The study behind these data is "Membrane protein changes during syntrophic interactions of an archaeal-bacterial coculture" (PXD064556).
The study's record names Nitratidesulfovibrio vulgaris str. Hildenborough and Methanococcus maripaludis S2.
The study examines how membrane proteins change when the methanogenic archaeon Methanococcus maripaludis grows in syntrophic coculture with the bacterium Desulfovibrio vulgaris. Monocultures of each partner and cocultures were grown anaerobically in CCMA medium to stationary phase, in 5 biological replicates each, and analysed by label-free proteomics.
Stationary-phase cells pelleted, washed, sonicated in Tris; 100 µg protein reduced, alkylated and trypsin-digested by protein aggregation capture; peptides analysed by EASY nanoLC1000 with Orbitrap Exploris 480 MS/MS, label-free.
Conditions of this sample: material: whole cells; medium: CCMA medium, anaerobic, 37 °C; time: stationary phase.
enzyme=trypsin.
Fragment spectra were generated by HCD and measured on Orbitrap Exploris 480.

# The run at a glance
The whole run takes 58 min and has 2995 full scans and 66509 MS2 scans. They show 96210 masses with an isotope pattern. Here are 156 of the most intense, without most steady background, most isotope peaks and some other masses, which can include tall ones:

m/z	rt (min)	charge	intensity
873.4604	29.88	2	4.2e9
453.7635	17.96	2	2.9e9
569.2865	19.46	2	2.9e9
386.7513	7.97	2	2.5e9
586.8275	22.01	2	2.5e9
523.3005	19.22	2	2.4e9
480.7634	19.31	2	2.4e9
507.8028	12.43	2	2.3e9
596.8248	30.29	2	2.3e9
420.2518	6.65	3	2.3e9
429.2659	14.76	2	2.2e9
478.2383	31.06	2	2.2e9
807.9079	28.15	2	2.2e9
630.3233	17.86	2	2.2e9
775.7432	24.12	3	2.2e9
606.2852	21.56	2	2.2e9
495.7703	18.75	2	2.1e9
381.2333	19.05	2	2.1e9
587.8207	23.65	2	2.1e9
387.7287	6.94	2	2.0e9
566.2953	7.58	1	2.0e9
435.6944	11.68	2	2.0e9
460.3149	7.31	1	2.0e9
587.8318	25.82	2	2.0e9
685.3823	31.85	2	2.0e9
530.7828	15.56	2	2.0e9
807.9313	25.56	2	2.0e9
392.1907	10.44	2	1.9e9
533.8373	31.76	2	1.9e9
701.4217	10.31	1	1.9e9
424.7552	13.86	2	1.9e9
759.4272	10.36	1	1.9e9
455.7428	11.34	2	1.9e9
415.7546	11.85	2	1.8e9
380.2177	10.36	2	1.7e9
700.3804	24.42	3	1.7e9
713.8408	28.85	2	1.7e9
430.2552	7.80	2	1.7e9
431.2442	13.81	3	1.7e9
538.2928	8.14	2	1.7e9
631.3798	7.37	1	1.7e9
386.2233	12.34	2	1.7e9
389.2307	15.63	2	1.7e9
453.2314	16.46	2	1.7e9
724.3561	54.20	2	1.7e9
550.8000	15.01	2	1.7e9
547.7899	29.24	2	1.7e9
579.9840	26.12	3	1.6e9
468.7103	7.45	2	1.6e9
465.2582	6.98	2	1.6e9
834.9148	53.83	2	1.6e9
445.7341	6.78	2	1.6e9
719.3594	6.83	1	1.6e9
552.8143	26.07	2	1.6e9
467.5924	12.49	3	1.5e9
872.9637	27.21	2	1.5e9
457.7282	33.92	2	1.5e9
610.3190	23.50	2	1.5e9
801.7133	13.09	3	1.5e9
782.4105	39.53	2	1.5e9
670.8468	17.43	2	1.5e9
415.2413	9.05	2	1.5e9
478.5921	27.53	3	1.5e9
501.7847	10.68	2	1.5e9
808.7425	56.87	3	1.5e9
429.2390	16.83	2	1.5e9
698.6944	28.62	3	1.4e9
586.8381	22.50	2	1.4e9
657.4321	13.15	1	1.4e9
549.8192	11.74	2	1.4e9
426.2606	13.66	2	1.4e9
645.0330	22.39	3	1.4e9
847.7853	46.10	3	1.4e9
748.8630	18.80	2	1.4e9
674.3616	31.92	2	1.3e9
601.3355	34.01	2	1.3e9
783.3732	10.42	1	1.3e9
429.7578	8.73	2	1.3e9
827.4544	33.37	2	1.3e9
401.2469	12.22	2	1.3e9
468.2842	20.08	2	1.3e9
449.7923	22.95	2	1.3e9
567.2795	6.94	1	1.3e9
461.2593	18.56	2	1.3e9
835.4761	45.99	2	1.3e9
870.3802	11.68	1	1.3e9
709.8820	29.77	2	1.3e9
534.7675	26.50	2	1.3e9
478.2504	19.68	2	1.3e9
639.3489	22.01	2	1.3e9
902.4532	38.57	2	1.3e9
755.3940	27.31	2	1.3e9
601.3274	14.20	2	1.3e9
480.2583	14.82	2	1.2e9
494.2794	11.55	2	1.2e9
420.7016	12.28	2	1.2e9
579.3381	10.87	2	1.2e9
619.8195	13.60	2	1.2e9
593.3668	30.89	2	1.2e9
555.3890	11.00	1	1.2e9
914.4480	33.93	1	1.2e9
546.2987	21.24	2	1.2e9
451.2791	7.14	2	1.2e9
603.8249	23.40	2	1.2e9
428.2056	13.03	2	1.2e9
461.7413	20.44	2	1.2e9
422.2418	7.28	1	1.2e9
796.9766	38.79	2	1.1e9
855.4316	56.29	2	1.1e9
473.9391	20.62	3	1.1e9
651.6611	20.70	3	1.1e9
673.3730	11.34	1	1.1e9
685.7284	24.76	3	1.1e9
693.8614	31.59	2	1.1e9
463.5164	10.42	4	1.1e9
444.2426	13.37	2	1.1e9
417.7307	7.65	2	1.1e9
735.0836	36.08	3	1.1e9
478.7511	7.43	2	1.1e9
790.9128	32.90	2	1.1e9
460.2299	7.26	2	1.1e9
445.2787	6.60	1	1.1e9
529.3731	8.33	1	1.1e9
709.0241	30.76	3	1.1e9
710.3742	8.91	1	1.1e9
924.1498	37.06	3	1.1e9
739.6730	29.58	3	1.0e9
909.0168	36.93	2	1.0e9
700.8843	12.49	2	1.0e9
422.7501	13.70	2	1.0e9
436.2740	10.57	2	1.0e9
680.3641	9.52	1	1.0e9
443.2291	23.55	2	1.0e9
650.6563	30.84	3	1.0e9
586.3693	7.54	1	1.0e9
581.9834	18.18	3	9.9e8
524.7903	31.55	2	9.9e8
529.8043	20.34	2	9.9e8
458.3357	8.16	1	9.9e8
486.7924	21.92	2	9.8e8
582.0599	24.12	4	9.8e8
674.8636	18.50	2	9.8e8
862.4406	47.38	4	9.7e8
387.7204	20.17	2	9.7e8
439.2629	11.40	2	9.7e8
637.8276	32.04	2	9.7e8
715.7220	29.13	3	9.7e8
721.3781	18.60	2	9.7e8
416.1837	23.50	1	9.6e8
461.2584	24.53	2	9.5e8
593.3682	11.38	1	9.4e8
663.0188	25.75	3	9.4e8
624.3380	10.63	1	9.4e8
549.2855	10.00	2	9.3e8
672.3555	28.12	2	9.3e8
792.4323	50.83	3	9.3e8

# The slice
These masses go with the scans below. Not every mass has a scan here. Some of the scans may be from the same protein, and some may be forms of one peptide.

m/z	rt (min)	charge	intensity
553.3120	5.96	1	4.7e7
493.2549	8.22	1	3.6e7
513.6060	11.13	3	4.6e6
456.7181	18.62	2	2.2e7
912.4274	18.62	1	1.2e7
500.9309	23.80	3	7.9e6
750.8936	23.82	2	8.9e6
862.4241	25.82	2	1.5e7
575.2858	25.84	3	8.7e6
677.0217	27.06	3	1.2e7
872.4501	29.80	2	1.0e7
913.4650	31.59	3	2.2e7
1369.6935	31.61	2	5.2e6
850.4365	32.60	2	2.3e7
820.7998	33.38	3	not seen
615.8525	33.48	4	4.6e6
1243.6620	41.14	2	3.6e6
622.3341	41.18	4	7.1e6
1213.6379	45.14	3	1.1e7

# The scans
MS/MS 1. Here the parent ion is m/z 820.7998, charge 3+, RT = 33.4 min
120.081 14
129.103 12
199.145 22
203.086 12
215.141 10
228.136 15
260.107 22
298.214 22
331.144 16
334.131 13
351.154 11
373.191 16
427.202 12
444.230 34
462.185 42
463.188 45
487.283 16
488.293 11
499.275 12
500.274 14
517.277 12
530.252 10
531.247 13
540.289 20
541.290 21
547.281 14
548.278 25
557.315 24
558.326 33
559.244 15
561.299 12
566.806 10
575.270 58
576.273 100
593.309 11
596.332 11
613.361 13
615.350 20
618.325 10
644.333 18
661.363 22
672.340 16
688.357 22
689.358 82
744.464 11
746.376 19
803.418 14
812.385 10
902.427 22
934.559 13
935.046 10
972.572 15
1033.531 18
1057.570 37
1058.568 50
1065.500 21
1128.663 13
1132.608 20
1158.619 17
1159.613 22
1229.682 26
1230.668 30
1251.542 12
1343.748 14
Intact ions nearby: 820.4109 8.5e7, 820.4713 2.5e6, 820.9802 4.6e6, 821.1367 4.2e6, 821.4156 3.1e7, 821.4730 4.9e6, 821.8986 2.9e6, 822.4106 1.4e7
What each peak is:
744.464,y6
972.572,y8 +DI
1128.663,y10 +GV
615.350,y11++ +T
934.559,y17++
228.136,b2 +VQ
593.309,b5 +VEH
1033.531,b9
517.277,b9++
1132.608,b10 +V
566.806,b10++
129.103,y1-H2O
500.274,y4-NH3
1058.568,y19-H2O++
576.273,b5-NH3
672.340,b6-H2O
444.230,b8-NH3++
Top candidate: VQVEHPITEVVTGVDIVKEQIK
Confidence: 0.90
From: Pyruvate carboxylase subunit A (pycA, Q6M0D0, Methanococcus maripaludis)

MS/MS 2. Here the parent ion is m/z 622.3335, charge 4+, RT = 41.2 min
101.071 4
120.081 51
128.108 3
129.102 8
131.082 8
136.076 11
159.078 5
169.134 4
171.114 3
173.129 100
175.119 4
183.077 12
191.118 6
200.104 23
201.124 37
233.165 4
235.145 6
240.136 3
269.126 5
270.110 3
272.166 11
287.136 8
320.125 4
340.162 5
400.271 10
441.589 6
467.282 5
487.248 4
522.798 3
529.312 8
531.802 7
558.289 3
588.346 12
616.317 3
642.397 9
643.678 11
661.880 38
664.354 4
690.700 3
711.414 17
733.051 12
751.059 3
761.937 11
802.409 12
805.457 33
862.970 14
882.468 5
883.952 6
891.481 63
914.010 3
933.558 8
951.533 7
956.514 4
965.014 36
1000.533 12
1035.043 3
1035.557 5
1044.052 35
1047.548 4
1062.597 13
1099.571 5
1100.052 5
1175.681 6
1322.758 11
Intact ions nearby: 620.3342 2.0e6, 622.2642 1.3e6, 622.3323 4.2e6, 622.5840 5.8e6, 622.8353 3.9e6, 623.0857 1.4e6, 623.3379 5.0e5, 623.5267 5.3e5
What each peak is:
175.119,y1 +R
400.271,y3 +KP
529.312,y4 +E
642.397,y5 +L
805.457,y6 +Y
933.558,y7 +K
467.282,y7++
1062.597,y8 +E
531.802,y8++
1175.681,y9 +I
588.346,y9++
1322.758,y10 +F
661.880,y10++
441.589,y10+++
711.414,y11++ +V
761.937,y12++ +T
862.970,y14++ +DS
891.481,y15++ +G
965.014,y16++ +F
643.678,y16+++
1000.533,y17++ +A
1044.052,y18++ +S
201.124,b2 +SI
487.248,b5 +AQS
558.289,b6 +A
522.798,y8-H2O++
882.468,y15-H2O++
1035.043,y18-H2O++
1099.571,b20-NH3++
173.129,a2
131.082,internal SA-CO
159.078,internal SA
200.104,internal AQ
269.126,internal AQS-H2O
287.136,internal AQS
320.125,internal FGD
101.071,imm Q
120.081,imm F
136.076,imm Y
Top candidate: SIAQSAFGDSTVFIEKYLEKPR
Confidence: 0.99
From: Pyruvate carboxylase subunit A (pycA, Q6M0D0, Methanococcus maripaludis)

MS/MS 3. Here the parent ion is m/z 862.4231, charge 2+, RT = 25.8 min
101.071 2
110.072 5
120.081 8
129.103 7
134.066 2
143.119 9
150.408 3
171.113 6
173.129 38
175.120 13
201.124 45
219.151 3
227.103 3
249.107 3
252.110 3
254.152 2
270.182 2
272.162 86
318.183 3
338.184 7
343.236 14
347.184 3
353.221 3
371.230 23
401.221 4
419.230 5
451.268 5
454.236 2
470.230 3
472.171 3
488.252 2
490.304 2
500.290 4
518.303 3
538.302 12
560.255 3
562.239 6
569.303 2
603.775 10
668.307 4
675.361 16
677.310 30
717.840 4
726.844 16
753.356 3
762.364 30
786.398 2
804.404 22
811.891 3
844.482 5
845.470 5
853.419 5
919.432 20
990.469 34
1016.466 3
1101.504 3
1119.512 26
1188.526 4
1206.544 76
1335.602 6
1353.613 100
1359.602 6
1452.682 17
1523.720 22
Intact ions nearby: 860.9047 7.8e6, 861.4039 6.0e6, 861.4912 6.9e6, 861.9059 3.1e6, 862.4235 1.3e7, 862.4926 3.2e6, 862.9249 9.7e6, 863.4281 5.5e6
What each peak is:
175.120,y1 +R
338.184,y2 +Y
451.268,y3 +L
538.302,y4 +S
675.361,y5 +H
804.404,y6 +E
919.432,y7 +D
990.469,y8 +A
1119.512,y9 +E
560.255,y9++
1206.544,y10 +S
603.775,y10++
1353.613,y11 +F
677.310,y11++
1452.682,y12 +V
726.844,y12++
1523.720,y13 +A
762.364,y13++
811.891,y14++ +V
201.124,b2 +TV
272.162,b3 +A
371.230,b4 +V
518.303,b5 +F
786.398,y6-H2O
1101.504,y9-H2O
1188.526,y10-H2O
1335.602,y11-H2O
668.307,y11-H2O++
717.840,y12-H2O++
753.356,y13-H2O++
254.152,b3-H2O
353.221,b4-H2O
500.290,b5-H2O
173.129,a2
343.236,a4
490.304,a5
853.419,precursor-H2O++
143.119,internal VA-CO
171.113,internal VA
270.182,internal VAV
318.183,internal AVF
110.072,imm H
120.081,imm F
Top candidate: TVAVFSEADEHSLYR
Confidence: 0.99
From: Pyruvate carboxylase subunit A (pycA, Q6M0D0, Methanococcus maripaludis)

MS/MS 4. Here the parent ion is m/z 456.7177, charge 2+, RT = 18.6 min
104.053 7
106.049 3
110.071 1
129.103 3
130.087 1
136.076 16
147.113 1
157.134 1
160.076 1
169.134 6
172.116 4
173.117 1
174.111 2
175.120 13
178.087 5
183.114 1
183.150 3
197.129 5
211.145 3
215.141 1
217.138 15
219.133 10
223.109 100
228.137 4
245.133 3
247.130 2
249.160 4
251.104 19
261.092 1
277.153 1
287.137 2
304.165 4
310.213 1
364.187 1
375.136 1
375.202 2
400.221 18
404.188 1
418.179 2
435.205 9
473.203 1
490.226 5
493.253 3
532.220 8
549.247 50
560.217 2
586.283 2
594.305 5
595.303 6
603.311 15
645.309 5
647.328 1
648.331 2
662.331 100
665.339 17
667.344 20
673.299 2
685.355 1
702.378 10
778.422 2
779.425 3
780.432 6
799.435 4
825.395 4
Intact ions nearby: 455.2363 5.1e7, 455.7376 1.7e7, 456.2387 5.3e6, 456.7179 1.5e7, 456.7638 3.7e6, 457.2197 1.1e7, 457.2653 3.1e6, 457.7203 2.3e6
What each peak is:
175.120,y1 +R
304.165,y2 +E
435.205,y3 +M
549.247,y4 +N
662.331,y5 +L
825.395,y6 +Y
251.104,b2 +SY
364.187,b3 +L
287.137,y2-NH3
418.179,y3-NH3
532.220,y4-NH3
645.309,y5-NH3
223.109,a2
228.137,internal LN
261.092,internal ME
375.136,internal NME
104.053,imm M
136.076,imm Y
Top candidate: SYLNMER
Confidence: 0.99
From: Pyruvate carboxylase subunit A (pycA, Q6M0D0, Methanococcus maripaludis)
Apparently also in the isolation window: LPVLDGNGK, charge 2, m/z 456.76; its peaks: y1 147.113, b2 211.145, b3 310.213, y4 375.202, y5 490.226, y6 603.311, y7 702.378, y8 799.435

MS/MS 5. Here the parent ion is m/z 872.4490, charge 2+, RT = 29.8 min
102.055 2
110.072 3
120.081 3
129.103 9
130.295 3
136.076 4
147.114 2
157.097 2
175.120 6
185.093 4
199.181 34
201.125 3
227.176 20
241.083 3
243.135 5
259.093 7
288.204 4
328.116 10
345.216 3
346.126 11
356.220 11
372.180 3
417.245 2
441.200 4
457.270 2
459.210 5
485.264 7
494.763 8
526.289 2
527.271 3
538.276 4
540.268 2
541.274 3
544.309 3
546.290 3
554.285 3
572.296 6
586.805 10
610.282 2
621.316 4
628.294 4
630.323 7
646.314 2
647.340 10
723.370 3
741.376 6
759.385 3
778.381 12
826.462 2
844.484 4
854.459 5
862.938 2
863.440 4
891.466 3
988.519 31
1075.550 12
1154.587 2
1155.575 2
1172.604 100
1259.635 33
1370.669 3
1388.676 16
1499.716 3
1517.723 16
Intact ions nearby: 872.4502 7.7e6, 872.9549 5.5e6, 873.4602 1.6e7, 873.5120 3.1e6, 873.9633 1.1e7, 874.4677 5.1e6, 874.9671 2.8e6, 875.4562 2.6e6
What each peak is:
175.120,y1 +R
288.204,y2 +L
417.245,y3 +E
546.290,y4 +E
647.340,y5 +T
778.381,y6 +M
891.466,y7 +I
988.519,y8 +P
494.763,y8++
1075.550,y9 +S
538.276,y9++
1172.604,y10 +P
586.805,y10++
1259.635,y11 +S
630.323,y11++
1388.676,y12 +E
1517.723,y13 +E
227.176,b2 +LI
356.220,b3 +E
485.264,b4 +E
572.296,b5 +S
1154.587,y10-H2O
1155.575,y10-NH3
621.316,y11-H2O++
1370.669,y12-H2O
1499.716,y13-H2O
554.285,b5-H2O
199.181,a2
457.270,a4
863.440,precursor-H2O++
157.097,internal SP-CO
185.093,internal SP
241.083,internal EE-H2O
243.135,internal IE
259.093,internal EE
328.116,internal EES-H2O
346.126,internal EES
372.180,internal IEE
459.210,internal IEES
102.055,imm E
Top candidate: LIEESPSPIMTEELR
Confidence: 0.99
From: Pyruvate carboxylase subunit A (pycA, Q6M0D0, Methanococcus maripaludis)

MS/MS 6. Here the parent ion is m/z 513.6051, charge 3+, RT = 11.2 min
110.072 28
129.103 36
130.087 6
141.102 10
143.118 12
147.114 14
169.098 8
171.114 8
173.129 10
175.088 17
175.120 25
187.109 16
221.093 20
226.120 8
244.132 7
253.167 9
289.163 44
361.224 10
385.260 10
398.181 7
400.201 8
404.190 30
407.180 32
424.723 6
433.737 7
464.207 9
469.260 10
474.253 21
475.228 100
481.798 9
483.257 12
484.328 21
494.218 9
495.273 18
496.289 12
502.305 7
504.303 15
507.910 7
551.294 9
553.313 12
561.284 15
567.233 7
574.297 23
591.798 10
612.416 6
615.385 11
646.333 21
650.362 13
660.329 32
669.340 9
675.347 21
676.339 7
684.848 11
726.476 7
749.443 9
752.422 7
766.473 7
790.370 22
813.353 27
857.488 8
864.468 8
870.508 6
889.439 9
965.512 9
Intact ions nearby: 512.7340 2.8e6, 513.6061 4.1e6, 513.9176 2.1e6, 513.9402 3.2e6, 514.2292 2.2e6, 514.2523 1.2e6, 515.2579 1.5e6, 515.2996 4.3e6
What each peak is: no assignments
Top candidate: no reliable match

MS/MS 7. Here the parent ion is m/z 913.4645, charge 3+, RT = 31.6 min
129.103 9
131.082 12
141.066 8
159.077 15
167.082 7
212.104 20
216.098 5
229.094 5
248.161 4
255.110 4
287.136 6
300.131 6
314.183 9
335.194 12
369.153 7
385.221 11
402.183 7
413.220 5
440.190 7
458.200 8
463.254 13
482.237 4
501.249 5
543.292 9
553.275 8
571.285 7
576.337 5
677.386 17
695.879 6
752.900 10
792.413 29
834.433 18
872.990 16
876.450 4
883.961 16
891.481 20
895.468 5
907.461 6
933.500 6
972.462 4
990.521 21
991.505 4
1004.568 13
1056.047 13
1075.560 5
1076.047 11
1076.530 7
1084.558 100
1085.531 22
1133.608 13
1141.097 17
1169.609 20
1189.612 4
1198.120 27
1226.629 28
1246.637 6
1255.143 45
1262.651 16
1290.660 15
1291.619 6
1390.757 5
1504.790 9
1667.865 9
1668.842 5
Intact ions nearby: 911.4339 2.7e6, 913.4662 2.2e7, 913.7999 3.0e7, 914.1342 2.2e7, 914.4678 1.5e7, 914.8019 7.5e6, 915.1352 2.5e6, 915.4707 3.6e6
What each peak is:
248.161,y2 +TK
335.194,y3 +S
463.254,y4 +Q
576.337,y5 +I
677.386,y6 +T
792.413,y7 +D
891.481,y8 +V
1004.568,y9 +L
1133.608,y10 +E
1262.651,y11 +E
1390.757,y12 +K
695.879,y12++
1504.790,y13 +N
752.900,y13++
1667.865,y14 +Y
834.433,y14++
883.961,y15++ +V
933.500,y16++ +V
990.521,y17++ +N
1056.047,y18++ +M
1084.558,y19++ +G
1141.097,y20++ +I
1169.609,y21++ +G
1198.120,y22++ +G
1226.629,y23++ +G
1255.143,y24++ +G
1290.660,y25++ +A
159.077,b2 +AS
287.136,b4 +AG
458.200,b7 +GGG
571.285,b8 +I
972.462,b12
129.103,y1-H2O
1076.047,y19-NH3++
1189.612,y22-NH3++
1246.637,y24-NH3++
141.066,b2-H2O
212.104,b3-H2O
440.190,b7-H2O
553.275,b8-H2O
131.082,a2
543.292,a8
907.461,precursor-H2O+++
216.098,internal QS
229.094,internal GGGG
402.183,internal GMNV
Top candidate: ASAGGGGIGMNVVYNKEELVDTIQSTK
Confidence: 0.99
From: Pyruvate carboxylase subunit A (pycA, Q6M0D0, Methanococcus maripaludis)

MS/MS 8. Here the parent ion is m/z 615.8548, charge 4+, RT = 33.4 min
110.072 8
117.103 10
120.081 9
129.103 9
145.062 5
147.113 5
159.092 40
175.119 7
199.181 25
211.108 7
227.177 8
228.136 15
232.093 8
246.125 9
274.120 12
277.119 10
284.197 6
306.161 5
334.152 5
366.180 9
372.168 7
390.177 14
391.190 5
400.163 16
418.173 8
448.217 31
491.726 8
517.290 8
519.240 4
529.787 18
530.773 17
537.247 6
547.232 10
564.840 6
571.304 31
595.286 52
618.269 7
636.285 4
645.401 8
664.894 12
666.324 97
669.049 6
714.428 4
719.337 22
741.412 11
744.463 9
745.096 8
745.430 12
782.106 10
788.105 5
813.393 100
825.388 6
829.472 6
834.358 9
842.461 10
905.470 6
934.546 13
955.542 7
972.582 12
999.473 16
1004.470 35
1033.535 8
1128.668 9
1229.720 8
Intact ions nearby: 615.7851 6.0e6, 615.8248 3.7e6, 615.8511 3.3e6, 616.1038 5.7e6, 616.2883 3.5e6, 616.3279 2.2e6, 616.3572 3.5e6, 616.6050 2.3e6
The same neutral mass as scan 1, at another charge and at about the same time. Shared peaks include scan 1's b2, b9, y6, y8, y10 and y17++.
What each peak is:
147.113,y1 +K
517.290,y4 +EQI
645.401,y5 +K
744.463,y6 +V
972.582,y8 +DI
1128.668,y10 +GV
564.840,y10++
1229.720,y11 +T
664.894,y12++ +V
714.428,y13++ +V
829.472,y15++ +TE
934.546,y17++ +PI
669.049,y18+++ +H
745.096,y20+++ +VE
228.136,b2 +VQ
1033.535,b9
129.103,y1-H2O
955.542,y8-NH3
211.108,b2-NH3
110.072,imm H
745.430,y20+++ isotope
Top candidate: VQVEHPITEVVTGVDIVKEQIK
Confidence: 0.99
From: Pyruvate carboxylase subunit A (pycA, Q6M0D0, Methanococcus maripaludis)
Apparently also in the isolation window: SGSWFAFGSER, charge 2, m/z 615.79; its peaks: b2 145.062, y1 175.119, b3 232.093, b4 418.173, y4 448.217, y5 595.286, y6 666.324, y7 813.393, y8 999.473

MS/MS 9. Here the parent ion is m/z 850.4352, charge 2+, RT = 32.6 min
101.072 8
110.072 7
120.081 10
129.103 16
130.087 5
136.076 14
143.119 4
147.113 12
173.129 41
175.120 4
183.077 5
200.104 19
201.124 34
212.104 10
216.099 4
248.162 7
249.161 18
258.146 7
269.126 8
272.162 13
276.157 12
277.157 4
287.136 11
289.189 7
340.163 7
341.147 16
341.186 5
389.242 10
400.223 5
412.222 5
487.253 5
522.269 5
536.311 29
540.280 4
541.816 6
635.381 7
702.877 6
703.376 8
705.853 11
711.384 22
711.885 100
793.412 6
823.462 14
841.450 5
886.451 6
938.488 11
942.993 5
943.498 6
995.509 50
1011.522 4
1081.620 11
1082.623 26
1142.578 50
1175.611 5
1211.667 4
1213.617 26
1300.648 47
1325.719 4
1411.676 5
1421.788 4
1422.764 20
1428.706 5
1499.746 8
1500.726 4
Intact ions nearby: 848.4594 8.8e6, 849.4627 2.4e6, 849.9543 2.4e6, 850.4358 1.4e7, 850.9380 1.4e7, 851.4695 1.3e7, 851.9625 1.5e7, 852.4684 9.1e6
Relative to scan 2, this peptide measures about 786.45 Da lighter. Shared peaks include that scan's b2 and b5. Shifted by that mass: scan 2's y7 to 147.113 (y1 here), y8 to 276.157 (y2 here), y9 to 389.242 (y3 here), y10 to 536.311 (y4 here).
What each peak is:
147.113,y1 +K
276.157,y2 +E
389.242,y3 +I
536.311,y4 +F
635.381,y5 +V
823.462,y7 +ST
938.488,y8 +D
995.509,y9 +G
1142.578,y10 +F
1213.617,y11 +A
1300.648,y12 +S
1428.706,y13 +Q
1499.746,y14 +A
201.124,b2 +SI
272.162,b3 +A
400.223,b4 +Q
487.253,b5 +S
129.103,y1-H2O
130.087,y1-NH3
258.146,y2-H2O
1411.676,y13-NH3
705.853,y13-H2O++
540.280,b6-H2O
173.129,a2
200.104,internal AQ
216.099,internal QS
269.126,internal AQS-H2O
287.136,internal AQS
101.072,imm Q
120.081,imm F
Top candidate: SIAQSAFGDSTVFIEK
Confidence: 0.99
From: Pyruvate carboxylase subunit A (pycA, Q6M0D0, Methanococcus maripaludis)

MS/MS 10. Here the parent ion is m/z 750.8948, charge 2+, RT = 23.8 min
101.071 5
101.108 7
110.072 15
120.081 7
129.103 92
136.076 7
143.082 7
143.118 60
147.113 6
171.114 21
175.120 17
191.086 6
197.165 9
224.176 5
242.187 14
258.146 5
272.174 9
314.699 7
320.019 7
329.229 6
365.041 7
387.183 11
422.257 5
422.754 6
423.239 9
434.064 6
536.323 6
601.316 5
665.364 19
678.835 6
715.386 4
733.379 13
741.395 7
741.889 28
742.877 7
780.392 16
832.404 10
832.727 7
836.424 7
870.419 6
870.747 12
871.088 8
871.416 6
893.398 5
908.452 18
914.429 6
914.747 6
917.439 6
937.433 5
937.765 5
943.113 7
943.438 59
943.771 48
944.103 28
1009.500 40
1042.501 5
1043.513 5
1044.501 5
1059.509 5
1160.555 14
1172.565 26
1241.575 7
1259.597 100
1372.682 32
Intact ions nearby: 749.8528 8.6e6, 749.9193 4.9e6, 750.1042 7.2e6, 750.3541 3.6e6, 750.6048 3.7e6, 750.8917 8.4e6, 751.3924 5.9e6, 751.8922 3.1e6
What each peak is:
175.120,y1 +R
423.239,y3 +TF
536.323,y4 +I
665.364,y5 +E
780.392,y6 +D
908.452,y7 +Q
1009.500,y8 +T
1172.565,y9 +Y
1259.597,y10 +S
1372.682,y11 +L
242.187,b2 +KL
836.424,b7
224.176,b2-H2O
101.108,a1
741.889,precursor-H2O++
101.071,imm Q
120.081,imm F
136.076,imm Y
Top candidate: KLSYTQDEITFR
Confidence: 0.99
From: Pyruvate carboxylase subunit A (pycA, Q6M0D0, Methanococcus maripaludis)

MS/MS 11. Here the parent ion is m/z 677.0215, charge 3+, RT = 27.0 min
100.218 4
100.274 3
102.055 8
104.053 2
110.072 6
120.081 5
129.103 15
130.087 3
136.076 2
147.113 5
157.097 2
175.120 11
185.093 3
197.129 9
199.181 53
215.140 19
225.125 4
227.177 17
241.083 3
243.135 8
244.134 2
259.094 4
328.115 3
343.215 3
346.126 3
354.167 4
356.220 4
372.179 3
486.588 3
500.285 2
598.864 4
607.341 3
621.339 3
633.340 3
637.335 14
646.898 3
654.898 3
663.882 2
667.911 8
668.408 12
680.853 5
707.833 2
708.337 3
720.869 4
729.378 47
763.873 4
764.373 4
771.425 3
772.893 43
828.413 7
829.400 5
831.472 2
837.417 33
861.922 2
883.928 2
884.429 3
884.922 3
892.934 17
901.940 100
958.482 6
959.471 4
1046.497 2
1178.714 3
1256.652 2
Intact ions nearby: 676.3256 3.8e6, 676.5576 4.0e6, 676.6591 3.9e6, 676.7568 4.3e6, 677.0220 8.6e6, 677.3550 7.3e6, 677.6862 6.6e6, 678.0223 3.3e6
Against scan 5, this peptide measures about 285.16 Da heavier. The peaks in common include scan 5's b2, b3 and y1. Shifted by that mass, divided by the ion's charge: scan 5's y8++ to 637.335 (y10++ here), y9++ to 680.853 (y11++ here), y10++ to 729.378 (y12++ here), y11++ to 772.893 (y13++ here).
What each peak is:
175.120,y1 +R
637.335,y10++
680.853,y11++ +S
729.378,y12++ +P
772.893,y13++ +S
837.417,y14++ +E
901.940,y15++ +E
958.482,y16++ +I
227.177,b2 +LI
356.220,b3 +E
1046.497,y8-NH3
720.869,y12-NH3++
828.413,y14-H2O++
892.934,y15-H2O++
199.181,a2
157.097,internal SP-CO
185.093,internal SP
215.140,internal IE-CO
225.125,internal IE-H2O
241.083,internal EE-H2O
243.135,internal IE
259.094,internal EE
328.115,internal EES-H2O
346.126,internal EES
354.167,internal IEE-H2O
372.179,internal IEE
102.055,imm E
104.053,imm M
Top candidate: LIEESPSPIMTEELRER
Confidence: 0.99
From: Pyruvate carboxylase subunit A (pycA, Q6M0D0, Methanococcus maripaludis)

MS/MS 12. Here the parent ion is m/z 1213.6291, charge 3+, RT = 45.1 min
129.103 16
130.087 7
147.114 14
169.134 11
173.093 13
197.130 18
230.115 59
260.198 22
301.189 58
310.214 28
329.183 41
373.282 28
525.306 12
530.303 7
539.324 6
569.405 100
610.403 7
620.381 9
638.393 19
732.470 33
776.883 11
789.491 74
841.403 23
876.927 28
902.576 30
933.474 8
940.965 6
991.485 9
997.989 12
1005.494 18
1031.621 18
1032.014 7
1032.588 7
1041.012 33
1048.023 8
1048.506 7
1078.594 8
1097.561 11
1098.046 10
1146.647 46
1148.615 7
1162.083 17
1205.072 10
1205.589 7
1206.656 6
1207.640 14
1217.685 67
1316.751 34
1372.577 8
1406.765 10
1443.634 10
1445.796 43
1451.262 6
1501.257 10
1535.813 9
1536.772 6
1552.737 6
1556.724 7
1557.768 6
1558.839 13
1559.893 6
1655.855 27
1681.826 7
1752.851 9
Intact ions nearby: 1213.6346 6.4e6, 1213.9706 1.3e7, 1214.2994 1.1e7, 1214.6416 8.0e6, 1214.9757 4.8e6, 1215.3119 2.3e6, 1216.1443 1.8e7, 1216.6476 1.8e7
What each peak is:
147.114,y1 +K
260.198,y2 +I
373.282,y3 +I
569.405,y5 +PV
732.470,y6 +Y
789.491,y7 +G
902.576,y8 +I
1031.621,y9 +E
1146.647,y10 +D
1217.685,y11 +A
1316.751,y12 +V
1445.796,y13 +E
1501.257,y27++
1655.855,y30++ +PVL
173.093,b2 +TA
230.115,b3 +G
329.183,b4 +V
525.306,b6 +PV
638.393,b7 +L
1206.656,b12
1406.765,b14 +SI
1535.813,b15 +E
940.965,b18++ +SEE
1005.494,b19++ +E
1041.012,b20++ +A
1097.561,b21++ +I
1162.083,b22++ +E
129.103,y1-H2O
130.087,y1-NH3
620.381,b7-H2O
530.303,b11-H2O++
1032.014,b20-H2O++
1681.826,b32-NH3++
301.189,a4
1207.640,precursor-H2O+++
169.134,internal VP-CO
197.130,internal VP
310.214,internal PVL
Top candidate: TAGVPVLPGREESIESEEEAIEVADEIGYPVIIK
Confidence: 0.99
From: Pyruvate carboxylase subunit A (pycA, Q6M0D0, Methanococcus maripaludis)

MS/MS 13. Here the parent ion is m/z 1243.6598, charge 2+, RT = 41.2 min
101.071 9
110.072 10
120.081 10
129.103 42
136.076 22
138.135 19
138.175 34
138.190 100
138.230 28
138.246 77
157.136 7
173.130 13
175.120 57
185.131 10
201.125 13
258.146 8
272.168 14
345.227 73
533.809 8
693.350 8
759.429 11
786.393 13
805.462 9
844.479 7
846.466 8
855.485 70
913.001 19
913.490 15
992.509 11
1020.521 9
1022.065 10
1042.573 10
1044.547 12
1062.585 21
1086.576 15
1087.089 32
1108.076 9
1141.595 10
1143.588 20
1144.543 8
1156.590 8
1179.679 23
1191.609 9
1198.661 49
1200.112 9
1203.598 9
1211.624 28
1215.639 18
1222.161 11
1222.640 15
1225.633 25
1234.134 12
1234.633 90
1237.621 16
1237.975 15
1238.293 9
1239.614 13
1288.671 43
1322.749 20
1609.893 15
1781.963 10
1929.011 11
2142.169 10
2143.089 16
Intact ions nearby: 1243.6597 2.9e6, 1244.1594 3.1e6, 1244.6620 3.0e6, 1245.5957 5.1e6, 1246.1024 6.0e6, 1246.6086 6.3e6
The same neutral mass as scan 2, in a different charge state and at about the same time. Recurring here: that scan's b2, y1, y6, y8 and y10.
What each peak is:
175.120,y1 +R
272.168,y2 +P
805.462,y6
1062.585,y8 +EK
1322.749,y10 +FI
1609.893,y13 +STV
1781.963,y15 +GD
1929.011,y16 +F
1143.588,y20++
1200.112,y21++ +I
201.125,b2 +SI
1108.076,b20++
1156.590,b21++ +P
1191.609,y21-NH3++
173.130,a2
1234.633,precursor-H2O++
101.071,imm Q
120.081,imm F
136.076,imm Y
Top candidate: SIAQSAFGDSTVFIEKYLEKPR
Confidence: 0.90
From: Pyruvate carboxylase subunit A (pycA, Q6M0D0, Methanococcus maripaludis)

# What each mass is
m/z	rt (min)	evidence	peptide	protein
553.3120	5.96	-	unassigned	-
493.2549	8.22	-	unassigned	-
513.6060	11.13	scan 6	unassigned	-
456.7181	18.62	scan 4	SYLNMER	pycA
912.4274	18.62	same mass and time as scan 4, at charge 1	SYLNMER	pycA
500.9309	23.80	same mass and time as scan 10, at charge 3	KLSYTQDEITFR	pycA
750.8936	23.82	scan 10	KLSYTQDEITFR	pycA
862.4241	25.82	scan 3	TVAVFSEADEHSLYR	pycA
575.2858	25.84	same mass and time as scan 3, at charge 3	TVAVFSEADEHSLYR	pycA
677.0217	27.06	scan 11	LIEESPSPIMTEELRER	pycA
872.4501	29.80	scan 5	LIEESPSPIMTEELR	pycA
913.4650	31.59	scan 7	ASAGGGGIGMNVVYNKEELVDTIQSTK	pycA
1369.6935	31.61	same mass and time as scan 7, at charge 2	ASAGGGGIGMNVVYNKEELVDTIQSTK	pycA
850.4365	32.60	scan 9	SIAQSAFGDSTVFIEK	pycA
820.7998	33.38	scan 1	VQVEHPITEVVTGVDIVKEQIK	pycA
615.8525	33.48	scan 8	VQVEHPITEVVTGVDIVKEQIK	pycA
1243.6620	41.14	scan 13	SIAQSAFGDSTVFIEKYLEKPR	pycA
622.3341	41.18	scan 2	SIAQSAFGDSTVFIEKYLEKPR	pycA
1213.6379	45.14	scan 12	TAGVPVLPGREESIESEEEAIEVADEIGYPVIIK	pycA

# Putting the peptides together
- Scans 1, 2, 3, 4, 5, 7, 8, 9, 10, 11, 12 and 13: 10 peptides of Pyruvate carboxylase subunit A (pycA, Q6M0D0, Methanococcus maripaludis). These scans cover residues 28-42, 59-65, 125-207, 238-254, 292-313 and 319-330 of its 501 residues.